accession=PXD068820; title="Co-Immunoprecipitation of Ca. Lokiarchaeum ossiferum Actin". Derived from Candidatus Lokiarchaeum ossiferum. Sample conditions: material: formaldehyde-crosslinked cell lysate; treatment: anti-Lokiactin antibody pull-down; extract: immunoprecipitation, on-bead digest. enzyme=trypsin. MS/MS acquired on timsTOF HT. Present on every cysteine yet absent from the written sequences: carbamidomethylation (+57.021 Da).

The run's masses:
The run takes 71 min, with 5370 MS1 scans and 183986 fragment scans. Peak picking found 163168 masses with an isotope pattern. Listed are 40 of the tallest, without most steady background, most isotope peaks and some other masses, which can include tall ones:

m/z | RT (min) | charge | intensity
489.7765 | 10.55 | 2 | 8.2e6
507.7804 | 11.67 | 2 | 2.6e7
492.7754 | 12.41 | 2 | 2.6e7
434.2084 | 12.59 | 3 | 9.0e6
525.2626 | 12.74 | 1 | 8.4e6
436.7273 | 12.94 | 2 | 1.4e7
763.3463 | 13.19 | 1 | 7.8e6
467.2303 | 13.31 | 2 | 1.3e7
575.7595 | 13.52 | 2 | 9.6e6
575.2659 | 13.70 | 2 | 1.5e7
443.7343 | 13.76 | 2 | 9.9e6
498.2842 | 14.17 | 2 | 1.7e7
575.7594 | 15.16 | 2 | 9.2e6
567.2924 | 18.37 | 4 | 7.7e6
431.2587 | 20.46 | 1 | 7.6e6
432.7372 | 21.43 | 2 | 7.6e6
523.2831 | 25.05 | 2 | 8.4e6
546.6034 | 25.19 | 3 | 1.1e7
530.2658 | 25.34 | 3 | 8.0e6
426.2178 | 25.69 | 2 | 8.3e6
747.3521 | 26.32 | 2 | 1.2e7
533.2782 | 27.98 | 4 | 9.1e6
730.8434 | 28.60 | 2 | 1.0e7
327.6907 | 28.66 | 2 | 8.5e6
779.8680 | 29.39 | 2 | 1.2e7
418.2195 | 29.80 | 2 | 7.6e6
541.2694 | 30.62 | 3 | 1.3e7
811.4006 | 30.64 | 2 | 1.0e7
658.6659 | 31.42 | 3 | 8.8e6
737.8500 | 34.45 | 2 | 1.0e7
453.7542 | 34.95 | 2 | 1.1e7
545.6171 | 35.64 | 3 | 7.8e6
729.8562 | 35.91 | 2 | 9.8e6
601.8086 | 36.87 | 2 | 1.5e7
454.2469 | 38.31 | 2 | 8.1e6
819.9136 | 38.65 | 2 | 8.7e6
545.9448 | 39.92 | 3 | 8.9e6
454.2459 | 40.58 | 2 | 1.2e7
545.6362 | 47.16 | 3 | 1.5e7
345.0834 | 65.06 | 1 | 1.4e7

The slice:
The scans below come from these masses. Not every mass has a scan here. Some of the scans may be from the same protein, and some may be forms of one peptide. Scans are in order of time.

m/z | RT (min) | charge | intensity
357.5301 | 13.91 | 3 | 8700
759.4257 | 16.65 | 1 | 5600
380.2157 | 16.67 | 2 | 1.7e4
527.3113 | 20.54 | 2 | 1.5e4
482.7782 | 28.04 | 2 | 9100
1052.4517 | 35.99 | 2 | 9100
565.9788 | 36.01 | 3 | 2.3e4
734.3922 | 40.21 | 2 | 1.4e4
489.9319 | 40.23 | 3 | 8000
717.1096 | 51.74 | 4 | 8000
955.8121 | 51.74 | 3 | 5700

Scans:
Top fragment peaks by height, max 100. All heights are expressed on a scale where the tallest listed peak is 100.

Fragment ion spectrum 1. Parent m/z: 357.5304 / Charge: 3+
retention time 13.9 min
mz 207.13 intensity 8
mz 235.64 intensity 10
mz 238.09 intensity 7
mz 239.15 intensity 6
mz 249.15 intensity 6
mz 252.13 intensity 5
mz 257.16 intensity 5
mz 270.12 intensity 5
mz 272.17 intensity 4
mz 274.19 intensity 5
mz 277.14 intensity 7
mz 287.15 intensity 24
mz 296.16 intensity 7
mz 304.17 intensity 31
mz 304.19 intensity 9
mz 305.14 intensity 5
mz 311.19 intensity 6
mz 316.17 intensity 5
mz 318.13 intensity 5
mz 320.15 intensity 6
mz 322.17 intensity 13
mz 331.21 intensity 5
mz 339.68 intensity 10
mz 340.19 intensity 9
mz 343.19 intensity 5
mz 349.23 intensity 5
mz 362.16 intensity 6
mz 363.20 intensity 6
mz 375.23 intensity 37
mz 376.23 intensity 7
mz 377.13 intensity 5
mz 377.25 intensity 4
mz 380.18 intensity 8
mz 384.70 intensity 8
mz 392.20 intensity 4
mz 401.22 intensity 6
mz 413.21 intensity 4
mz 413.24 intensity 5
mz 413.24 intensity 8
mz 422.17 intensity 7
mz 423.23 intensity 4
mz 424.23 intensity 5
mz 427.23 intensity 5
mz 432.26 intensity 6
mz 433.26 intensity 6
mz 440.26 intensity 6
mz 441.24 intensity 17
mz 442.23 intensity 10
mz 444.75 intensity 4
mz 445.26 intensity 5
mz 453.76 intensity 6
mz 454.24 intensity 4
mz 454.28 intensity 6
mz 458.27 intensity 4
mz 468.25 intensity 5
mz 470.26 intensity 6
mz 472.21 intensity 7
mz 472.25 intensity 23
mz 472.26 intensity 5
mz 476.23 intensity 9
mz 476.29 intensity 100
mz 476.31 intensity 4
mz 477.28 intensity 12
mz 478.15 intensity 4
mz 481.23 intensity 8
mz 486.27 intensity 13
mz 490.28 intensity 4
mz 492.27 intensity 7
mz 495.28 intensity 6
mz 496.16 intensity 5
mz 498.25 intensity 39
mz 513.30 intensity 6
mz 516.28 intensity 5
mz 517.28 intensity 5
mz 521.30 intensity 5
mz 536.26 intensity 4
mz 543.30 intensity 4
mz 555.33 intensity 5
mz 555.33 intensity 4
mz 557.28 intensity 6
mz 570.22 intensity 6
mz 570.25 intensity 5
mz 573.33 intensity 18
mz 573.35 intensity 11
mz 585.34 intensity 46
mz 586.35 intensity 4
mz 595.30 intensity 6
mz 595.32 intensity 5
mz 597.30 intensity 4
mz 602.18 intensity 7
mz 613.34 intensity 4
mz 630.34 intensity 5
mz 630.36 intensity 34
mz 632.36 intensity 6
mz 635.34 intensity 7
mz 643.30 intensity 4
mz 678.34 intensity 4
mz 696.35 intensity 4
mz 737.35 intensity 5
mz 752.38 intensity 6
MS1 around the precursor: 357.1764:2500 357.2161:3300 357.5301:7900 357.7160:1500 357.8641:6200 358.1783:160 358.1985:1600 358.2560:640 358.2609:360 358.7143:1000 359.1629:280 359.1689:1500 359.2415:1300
Leading candidate: FRHGPTTVR - 0.99
Fragment annotation: 257.16 (y2-NH3+); 274.19 (y2+); 287.15 (b2-NH3+); 304.17 (b2+); 339.68 (b6-H2O++); 375.23 (y3+); 413.24 (a3+); 423.23 (b3-H2O+); 441.24 (b3+); 458.27 (y4-H2O+); 470.26 (a4+); 476.29 (y4+); 481.23 (b4-NH3+); 498.25 (b4+); 555.33 (y5-H2O+); 573.33 (y5+); 595.32 (b5+); 630.36 (y6+); 678.34 (b6-H2O+); 696.35 (b6+)

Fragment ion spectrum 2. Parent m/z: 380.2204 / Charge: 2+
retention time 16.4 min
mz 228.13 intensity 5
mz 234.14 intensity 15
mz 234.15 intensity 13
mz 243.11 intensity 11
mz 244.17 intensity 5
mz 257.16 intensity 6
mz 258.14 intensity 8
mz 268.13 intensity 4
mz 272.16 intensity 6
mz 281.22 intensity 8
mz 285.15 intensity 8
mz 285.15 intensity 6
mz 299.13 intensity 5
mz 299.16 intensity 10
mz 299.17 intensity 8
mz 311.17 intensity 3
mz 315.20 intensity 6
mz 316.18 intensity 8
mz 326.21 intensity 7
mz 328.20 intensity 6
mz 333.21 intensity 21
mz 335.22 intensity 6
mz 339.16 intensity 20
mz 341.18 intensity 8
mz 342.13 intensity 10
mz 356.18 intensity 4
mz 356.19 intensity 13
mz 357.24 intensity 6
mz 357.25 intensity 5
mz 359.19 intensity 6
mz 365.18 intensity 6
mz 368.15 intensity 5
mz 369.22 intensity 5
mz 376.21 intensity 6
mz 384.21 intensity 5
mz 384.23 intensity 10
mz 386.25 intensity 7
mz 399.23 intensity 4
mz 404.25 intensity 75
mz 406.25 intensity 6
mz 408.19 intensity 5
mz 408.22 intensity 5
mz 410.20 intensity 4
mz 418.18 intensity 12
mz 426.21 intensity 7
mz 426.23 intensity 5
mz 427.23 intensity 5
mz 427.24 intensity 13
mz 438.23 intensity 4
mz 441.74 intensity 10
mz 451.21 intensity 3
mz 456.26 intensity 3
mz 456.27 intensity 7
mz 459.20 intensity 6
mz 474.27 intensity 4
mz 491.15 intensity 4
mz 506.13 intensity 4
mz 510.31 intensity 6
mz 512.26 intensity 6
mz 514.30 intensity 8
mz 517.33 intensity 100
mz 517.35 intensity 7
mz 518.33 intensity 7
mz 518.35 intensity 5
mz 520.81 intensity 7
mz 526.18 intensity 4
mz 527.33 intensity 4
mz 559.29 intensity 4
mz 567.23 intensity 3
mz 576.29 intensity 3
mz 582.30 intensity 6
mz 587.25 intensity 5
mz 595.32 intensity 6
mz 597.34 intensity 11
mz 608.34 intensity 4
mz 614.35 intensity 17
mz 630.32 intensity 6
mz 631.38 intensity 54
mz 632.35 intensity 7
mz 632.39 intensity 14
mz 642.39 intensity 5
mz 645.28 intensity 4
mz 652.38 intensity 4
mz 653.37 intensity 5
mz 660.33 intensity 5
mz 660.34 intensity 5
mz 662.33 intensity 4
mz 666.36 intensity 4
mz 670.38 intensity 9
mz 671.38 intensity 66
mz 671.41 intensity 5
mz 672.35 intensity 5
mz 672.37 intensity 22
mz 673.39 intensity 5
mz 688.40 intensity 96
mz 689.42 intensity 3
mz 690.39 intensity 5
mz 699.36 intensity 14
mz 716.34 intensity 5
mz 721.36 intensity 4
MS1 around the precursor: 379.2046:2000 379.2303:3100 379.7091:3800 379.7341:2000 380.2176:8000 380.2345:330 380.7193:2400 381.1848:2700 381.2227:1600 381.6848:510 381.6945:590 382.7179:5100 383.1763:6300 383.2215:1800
Leading candidate: AGNLAVSK - 0.99
Fragment annotation: 228.13 (internal NL); 234.15 (y2+); 243.11 (b3+); 258.14 (internal AVS); 299.17 (internal NLA); 328.20 (a4+); 333.21 (y3+); 339.16 (b4-NH3+); 356.19 (b4+); 399.23 (a5+); 404.25 (y4+); 410.20 (b5-NH3+); 427.23 (b5+); 517.33 (y5+); 595.32 (b7-H2O+); 614.35 (y6-NH3+); 631.38 (y6+); 670.38 (y7-H2O+); 671.38 (y7-NH3+); 688.40 (y7+)

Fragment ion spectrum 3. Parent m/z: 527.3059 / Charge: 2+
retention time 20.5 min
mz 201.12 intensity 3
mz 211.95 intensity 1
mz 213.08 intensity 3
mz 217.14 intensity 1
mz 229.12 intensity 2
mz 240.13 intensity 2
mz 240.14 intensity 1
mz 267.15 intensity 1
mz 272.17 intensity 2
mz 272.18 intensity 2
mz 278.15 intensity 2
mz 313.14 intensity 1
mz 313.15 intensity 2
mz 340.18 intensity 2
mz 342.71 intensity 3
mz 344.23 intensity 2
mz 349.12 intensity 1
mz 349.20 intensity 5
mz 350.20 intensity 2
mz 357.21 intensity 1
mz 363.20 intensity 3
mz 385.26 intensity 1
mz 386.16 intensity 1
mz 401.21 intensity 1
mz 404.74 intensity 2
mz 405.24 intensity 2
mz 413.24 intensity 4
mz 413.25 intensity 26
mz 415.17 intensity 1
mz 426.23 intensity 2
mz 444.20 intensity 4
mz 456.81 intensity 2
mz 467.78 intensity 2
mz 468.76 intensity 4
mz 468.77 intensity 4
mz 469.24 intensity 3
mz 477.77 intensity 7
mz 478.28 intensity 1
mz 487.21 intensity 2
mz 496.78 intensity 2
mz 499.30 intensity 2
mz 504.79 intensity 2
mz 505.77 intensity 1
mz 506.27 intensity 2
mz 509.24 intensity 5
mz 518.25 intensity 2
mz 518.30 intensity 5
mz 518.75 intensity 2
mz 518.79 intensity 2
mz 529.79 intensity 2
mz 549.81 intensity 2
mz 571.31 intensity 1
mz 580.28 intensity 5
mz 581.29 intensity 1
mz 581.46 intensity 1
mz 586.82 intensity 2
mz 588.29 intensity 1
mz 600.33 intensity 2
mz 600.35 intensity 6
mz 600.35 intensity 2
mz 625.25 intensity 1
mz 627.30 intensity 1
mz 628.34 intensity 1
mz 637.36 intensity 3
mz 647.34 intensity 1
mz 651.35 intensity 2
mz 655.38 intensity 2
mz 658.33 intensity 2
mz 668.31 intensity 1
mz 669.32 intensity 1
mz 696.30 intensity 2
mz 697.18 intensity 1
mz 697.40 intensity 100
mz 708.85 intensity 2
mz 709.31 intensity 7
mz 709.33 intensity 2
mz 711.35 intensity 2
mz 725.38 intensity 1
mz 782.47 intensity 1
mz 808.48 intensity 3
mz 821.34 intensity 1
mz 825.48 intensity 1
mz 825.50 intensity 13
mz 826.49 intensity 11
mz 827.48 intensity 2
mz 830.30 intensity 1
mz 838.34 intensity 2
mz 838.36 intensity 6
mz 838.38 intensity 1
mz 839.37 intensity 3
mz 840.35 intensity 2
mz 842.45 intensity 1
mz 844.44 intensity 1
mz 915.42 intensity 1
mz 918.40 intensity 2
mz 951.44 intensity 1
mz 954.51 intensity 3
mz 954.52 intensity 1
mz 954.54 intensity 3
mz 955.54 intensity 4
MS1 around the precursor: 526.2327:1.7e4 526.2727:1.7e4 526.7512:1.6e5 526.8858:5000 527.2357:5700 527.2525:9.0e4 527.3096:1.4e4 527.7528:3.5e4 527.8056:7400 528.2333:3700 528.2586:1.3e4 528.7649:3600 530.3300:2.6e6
Leading candidate: VEKPTNLPR - 0.99
Fragment annotation: 201.12 (a2+); 229.12 (b2+); 272.17 (y2+); 313.15 (internal PTN); 340.18 (b3-NH3+); 349.20 (y6++); 357.21 (b3+); 385.26 (y3+); 404.74 (y7-NH3++); 405.24 (y7-NH3++ isotope); 413.25 (y7++); 426.23 (internal PTNL); 468.77 (y8-H2O++); 477.77 (y8++); 499.30 (y4+); 518.30 (prec-H2O++); 518.79 (prec-NH3++); 600.35 (y5+); 651.35 (b6-H2O+); 697.40 (y6+); 808.48 (y7-NH3+); 825.50 (y7+); 954.54 (y8+)

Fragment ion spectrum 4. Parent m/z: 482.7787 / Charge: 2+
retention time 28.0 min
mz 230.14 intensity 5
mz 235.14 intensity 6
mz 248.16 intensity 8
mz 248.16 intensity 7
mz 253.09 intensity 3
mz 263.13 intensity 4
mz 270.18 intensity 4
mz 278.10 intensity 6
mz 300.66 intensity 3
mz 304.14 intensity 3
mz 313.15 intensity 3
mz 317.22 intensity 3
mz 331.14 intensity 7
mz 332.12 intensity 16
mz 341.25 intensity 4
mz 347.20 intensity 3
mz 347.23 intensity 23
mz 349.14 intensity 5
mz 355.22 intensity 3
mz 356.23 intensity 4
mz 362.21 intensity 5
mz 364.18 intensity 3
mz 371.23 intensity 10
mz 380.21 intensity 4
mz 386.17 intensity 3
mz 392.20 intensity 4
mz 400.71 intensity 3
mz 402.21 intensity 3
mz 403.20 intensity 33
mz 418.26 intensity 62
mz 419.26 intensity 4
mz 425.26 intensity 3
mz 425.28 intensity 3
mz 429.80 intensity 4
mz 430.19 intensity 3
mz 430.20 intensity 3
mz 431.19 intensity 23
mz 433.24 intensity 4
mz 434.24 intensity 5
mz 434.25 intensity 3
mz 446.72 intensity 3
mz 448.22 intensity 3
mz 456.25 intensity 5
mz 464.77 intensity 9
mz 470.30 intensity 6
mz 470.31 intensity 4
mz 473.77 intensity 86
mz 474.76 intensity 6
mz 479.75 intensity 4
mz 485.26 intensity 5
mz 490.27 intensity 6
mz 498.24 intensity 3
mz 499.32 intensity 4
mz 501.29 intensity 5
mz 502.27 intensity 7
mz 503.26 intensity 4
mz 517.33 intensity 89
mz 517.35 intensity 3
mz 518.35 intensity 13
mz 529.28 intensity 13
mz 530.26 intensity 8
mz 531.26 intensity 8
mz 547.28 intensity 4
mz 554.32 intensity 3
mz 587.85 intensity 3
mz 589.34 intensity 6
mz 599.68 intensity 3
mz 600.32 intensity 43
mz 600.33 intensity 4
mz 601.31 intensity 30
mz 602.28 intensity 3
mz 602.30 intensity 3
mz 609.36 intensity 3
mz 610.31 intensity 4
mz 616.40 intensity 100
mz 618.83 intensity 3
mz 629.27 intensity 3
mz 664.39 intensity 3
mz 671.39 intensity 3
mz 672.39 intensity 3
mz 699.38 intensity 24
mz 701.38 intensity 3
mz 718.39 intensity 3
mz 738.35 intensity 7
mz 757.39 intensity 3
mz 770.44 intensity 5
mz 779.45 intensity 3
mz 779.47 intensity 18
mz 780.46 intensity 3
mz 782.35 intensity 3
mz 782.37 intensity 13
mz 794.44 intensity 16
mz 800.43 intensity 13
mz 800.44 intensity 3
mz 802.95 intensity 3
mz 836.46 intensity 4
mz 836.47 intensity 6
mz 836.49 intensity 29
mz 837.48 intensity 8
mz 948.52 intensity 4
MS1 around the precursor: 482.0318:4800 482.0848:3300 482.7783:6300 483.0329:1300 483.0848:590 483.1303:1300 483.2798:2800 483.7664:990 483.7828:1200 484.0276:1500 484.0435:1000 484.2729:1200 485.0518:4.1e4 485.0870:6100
Leading candidate: QGYVVAVTK - 0.99
Fragment annotation: 248.16 (y2+); 270.18 (internal VVA); 331.14 (b3-H2O+); 332.12 (b3-NH3+); 347.23 (y3+); 362.21 (internal YVV); 371.23 (internal VAVT); 418.26 (y4+); 430.20 (b4-H2O+); 431.19 (b4-NH3+); 448.22 (b4+); 473.77 (prec-H2O++); 499.32 (y5-H2O+); 517.33 (y5+); 529.28 (b5-H2O+); 530.26 (b5-NH3+); 547.28 (b5+); 600.32 (b6-H2O+); 601.31 (b6-NH3+); 616.40 (y6+); 699.38 (b7-H2O+); 779.47 (y7+); 800.43 (b8-H2O+); 836.49 (y8+)

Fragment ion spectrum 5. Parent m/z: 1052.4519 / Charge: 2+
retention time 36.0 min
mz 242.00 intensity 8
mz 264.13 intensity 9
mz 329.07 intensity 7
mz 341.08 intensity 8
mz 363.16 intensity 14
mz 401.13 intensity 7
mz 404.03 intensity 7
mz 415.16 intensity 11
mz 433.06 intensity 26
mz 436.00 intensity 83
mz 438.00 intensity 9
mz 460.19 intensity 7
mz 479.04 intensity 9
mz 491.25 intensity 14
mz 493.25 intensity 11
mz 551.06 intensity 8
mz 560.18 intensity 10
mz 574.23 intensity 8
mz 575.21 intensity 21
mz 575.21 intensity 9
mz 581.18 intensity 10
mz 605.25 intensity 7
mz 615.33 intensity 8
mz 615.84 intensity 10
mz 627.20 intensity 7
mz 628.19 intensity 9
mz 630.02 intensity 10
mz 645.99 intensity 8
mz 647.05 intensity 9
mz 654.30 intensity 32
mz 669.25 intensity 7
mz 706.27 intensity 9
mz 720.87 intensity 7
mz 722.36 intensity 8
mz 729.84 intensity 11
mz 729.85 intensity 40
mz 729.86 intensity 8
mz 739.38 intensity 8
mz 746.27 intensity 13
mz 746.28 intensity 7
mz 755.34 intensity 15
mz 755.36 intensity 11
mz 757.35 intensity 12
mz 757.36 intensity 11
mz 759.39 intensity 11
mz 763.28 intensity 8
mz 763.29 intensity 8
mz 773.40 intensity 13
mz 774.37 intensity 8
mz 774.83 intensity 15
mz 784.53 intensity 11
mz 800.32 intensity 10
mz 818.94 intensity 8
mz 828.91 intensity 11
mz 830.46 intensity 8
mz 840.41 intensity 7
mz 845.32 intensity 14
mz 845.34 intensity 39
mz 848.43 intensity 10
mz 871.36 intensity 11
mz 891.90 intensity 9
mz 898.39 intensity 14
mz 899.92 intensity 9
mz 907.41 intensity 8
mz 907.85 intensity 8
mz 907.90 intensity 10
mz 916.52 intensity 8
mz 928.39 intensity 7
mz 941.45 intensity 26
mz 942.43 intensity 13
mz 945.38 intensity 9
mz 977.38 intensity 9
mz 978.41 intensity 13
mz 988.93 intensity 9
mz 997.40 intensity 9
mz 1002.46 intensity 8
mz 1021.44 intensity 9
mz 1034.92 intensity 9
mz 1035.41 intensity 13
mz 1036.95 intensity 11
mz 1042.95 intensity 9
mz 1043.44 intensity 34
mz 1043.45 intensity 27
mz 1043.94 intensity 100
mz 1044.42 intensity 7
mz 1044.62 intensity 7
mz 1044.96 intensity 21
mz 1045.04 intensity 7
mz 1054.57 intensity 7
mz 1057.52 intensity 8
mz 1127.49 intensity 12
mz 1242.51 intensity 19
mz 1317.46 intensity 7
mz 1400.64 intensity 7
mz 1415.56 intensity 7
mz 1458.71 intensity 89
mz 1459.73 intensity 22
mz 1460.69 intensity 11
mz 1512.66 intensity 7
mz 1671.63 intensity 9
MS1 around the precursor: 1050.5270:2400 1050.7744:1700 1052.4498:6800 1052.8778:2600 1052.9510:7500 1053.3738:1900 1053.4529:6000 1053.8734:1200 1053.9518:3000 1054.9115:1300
Leading candidate: QYANDNGVDGEWTYGDATK - 0.75 or something unlisted - 0.25
Fragment annotation: 264.13 (a2+); 363.16 (b3+); 415.16 (internal ANDN); 460.19 (b4-NH3+); 491.25 (y5+); 574.23 (b5-H2O+); 575.21 (b5-NH3+); 654.30 (y6+); 706.27 (b6+); 746.27 (b7-NH3+); 755.36 (y7+); 763.29 (b7+); 845.34 (b8-NH3+); 871.36 (y16++); 941.45 (y8+); 977.38 (b9+); 1043.44 (prec-H2O++); 1043.94 (prec-NH3++); 1127.49 (y10+); 1242.51 (y11+); 1512.66 (y14+)

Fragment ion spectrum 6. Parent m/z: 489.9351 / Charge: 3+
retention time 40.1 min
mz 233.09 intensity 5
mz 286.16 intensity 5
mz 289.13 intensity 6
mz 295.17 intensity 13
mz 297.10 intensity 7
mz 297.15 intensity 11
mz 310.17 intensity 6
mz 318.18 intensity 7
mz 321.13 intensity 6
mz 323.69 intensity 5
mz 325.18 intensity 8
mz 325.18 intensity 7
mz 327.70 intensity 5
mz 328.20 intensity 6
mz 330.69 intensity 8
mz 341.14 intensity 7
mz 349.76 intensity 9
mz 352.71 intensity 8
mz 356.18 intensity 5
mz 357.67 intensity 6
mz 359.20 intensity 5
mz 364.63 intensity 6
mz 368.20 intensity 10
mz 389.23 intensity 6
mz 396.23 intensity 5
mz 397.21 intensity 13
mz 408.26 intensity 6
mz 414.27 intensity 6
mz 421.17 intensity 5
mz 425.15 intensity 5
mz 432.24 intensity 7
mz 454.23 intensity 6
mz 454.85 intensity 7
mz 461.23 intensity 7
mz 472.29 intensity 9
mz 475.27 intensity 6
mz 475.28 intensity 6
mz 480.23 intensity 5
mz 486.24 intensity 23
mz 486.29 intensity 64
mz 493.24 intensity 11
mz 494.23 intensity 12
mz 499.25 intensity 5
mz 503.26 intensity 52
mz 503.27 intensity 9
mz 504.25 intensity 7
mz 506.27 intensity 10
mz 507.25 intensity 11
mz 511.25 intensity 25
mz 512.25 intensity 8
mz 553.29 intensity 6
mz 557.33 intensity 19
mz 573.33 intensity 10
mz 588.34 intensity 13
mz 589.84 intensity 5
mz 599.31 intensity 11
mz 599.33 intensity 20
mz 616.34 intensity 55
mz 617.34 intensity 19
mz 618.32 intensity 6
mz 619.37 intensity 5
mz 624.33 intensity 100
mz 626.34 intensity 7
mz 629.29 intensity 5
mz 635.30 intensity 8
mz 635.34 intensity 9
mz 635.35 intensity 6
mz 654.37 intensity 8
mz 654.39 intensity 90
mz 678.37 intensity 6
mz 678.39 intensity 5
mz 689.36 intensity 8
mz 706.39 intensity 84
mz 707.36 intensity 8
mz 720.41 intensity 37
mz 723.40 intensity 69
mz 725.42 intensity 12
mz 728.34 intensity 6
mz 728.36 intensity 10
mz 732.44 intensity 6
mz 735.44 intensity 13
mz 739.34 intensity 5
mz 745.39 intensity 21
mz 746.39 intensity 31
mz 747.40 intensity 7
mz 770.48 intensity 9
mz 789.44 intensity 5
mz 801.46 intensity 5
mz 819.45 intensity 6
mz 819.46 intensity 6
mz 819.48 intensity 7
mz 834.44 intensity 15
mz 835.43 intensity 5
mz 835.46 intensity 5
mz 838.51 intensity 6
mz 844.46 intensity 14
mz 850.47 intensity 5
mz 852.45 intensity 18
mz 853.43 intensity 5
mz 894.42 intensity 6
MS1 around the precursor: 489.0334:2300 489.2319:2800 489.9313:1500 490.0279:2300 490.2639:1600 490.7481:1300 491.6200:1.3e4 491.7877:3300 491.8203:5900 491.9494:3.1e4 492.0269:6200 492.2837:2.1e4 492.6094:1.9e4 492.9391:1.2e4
Leading candidate: KYPNLEVLNSYK - 0.99
Fragment annotation: 397.21 (y3+); 454.23 (internal PNLE); 475.27 (a4+); 486.24 (b4-NH3+); 493.24 (y4-H2O+); 494.23 (y4-NH3+); 503.26 (b4+); 511.25 (y4+); 553.29 (internal PNLEV); 599.31 (b5-NH3+); 616.34 (b5+); 624.33 (y5+); 723.40 (y6+); 728.36 (b6-NH3+); 745.39 (b6+); 834.44 (y7-H2O+); 835.43 (y7-NH3+); 844.46 (b7+); 852.45 (y7+)

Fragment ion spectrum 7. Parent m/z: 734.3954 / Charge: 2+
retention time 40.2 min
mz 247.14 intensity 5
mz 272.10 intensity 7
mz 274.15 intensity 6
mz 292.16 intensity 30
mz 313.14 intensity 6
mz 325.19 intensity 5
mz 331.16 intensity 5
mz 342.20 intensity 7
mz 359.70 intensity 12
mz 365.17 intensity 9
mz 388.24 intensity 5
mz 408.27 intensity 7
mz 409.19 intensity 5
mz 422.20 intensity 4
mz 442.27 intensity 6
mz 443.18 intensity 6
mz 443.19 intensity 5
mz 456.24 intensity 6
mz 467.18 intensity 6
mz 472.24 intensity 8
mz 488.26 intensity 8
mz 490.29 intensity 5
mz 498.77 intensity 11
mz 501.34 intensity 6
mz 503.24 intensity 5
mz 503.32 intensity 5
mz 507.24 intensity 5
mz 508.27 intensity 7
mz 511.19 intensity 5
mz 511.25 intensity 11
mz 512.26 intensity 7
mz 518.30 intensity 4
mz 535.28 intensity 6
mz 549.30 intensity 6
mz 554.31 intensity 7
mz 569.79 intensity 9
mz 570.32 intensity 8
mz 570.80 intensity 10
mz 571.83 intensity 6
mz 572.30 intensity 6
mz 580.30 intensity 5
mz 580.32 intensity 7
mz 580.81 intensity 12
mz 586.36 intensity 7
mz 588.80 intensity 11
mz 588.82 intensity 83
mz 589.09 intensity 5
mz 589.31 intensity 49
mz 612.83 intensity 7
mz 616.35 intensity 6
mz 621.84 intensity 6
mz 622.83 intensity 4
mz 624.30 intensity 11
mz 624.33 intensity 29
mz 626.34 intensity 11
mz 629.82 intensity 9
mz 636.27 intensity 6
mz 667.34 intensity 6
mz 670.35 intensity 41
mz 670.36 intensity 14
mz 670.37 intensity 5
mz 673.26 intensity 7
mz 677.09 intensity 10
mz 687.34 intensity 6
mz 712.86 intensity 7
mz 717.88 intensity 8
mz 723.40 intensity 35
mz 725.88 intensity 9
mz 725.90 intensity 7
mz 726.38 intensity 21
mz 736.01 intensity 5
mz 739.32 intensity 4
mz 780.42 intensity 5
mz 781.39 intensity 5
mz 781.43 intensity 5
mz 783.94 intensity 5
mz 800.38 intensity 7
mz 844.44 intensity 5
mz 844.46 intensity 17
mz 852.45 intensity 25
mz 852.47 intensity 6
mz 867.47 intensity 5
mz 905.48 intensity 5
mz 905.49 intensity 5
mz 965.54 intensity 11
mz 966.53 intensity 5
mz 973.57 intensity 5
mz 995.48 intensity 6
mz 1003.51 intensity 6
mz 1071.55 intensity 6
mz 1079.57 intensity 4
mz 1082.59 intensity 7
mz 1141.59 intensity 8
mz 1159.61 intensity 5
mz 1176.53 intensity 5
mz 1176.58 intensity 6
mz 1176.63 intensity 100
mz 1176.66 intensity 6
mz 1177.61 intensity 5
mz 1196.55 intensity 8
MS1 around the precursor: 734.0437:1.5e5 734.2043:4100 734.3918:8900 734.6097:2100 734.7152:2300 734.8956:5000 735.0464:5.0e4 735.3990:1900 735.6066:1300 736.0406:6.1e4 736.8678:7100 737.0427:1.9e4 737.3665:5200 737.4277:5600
Same neutral mass as scan 6, at another charge and at about the same time. Recurring here: that scan's b5+, b7+, y5+, y6+ and y7+.
Leading candidate: KYPNLEVLNSYK - 0.99
Fragment annotation: 274.15 (b2-H2O+); 292.16 (b2+); 570.80 (b10-H2O++); 580.30 (y10-NH3++); 588.82 (y10++); 616.35 (b5+); 624.33 (y5+); 670.35 (y11++); 723.40 (y6+); 725.88 (prec-NH3++); 844.46 (b7+); 852.45 (y7+); 965.54 (y8+); 1079.57 (y9+); 1141.59 (b10-NH3+); 1159.61 (y10-NH3+); 1176.63 (y10+)

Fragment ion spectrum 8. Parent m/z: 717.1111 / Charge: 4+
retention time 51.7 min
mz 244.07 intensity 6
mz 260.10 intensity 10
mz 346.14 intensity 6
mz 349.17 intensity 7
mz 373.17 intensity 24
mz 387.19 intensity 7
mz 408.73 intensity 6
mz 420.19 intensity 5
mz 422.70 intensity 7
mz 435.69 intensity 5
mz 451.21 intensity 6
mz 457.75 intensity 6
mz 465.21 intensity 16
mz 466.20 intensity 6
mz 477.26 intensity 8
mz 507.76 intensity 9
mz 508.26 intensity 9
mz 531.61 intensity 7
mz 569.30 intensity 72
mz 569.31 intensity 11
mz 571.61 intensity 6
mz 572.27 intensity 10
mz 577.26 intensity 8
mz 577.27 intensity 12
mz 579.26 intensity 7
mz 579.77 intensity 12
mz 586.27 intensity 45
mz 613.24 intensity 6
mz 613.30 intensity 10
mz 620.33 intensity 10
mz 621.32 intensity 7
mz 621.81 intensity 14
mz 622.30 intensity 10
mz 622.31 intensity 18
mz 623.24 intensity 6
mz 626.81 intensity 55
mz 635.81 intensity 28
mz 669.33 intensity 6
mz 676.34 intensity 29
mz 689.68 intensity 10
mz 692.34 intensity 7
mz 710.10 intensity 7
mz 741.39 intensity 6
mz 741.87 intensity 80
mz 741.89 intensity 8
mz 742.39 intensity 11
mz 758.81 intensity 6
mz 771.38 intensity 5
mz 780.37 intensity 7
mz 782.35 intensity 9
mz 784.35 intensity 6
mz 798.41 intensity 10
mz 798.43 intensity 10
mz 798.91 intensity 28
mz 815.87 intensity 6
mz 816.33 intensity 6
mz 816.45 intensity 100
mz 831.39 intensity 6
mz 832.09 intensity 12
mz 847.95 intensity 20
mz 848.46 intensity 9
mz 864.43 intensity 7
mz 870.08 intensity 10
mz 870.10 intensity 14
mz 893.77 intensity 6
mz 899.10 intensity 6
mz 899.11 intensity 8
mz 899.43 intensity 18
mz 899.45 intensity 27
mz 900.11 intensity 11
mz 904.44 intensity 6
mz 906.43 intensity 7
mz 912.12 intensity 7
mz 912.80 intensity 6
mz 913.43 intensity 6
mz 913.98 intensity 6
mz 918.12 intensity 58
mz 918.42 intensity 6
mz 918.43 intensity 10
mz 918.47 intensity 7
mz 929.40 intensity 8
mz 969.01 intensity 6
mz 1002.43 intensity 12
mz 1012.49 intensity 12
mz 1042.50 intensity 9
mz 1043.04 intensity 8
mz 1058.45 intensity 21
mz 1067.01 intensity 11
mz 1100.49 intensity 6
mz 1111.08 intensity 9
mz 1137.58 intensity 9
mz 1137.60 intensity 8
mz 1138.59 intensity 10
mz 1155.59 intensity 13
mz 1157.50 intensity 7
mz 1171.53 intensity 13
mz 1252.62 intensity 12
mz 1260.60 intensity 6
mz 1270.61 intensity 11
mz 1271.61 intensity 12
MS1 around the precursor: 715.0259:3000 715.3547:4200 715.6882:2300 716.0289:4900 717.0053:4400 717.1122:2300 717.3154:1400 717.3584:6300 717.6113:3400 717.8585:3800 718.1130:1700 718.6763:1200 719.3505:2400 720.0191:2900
Leading candidate: IGSDGQSHFIEVIMVDPSHPVIASDSK - 0.99
Fragment annotation: 349.17 (y3+); 373.17 (b4+); 387.19 (internal IASD); 408.73 (y8++); 465.21 (b9++); 477.26 (y9++); 569.30 (y11++); 577.27 (b11-H2O++); 586.27 (b11++); 620.33 (y6+); 626.81 (y12++); 635.81 (b12++); 676.34 (y13++); 692.34 (b13++); 741.87 (y14++); 782.35 (b8+); 798.41 (y15++); 798.43 (y8-H2O+); 816.45 (y8+); 847.95 (y16++); 870.10 (y24+++); 899.10 (y25+++); 904.44 (b17-H2O++); 913.43 (b17++); 918.12 (y26+++); 929.40 (b9+); 969.01 (y18++); 1042.50 (b10+); 1111.08 (y20++); 1137.60 (y11+); 1171.53 (b11+); 1252.62 (y12+); 1270.61 (b12+); 1271.61 (b12+ isotope)

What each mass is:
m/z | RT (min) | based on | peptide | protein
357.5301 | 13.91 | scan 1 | FRHGPTTVR | 50S ribosomal protein L15e (A0ABY6HUK7)
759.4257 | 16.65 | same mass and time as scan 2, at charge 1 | AGNLAVSK | 50S ribosomal protein L15e (A0ABY6HUK7)
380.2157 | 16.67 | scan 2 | AGNLAVSK | 50S ribosomal protein L15e (A0ABY6HUK7)
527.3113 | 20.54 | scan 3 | VEKPTNLPR | 50S ribosomal protein L15e (A0ABY6HUK7)
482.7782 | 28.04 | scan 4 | QGYVVAVTK | 50S ribosomal protein L15e (A0ABY6HUK7)
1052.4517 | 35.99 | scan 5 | QYANDNGVDGEWTYGDATK (uncertain) | -
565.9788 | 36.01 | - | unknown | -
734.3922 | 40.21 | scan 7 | KYPNLEVLNSYK | 50S ribosomal protein L15e (A0ABY6HUK7)
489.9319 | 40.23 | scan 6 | KYPNLEVLNSYK | 50S ribosomal protein L15e (A0ABY6HUK7)
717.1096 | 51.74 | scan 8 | IGSDGQSHFIEVIMVDPSHPVIASDSK | 50S ribosomal protein L15e (A0ABY6HUK7)
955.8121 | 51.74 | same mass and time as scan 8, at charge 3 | IGSDGQSHFIEVIMVDPSHPVIASDSK | 50S ribosomal protein L15e (A0ABY6HUK7)

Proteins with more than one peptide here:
- Scans 1, 2, 3, 4, 6, 7 and 8: 6 peptides of 50S ribosomal protein L15e (NEF87_002827, A0ABY6HUK7). These scans cover residues 35-52, 62-70, 87-94 and 112-150 of its 198 residues.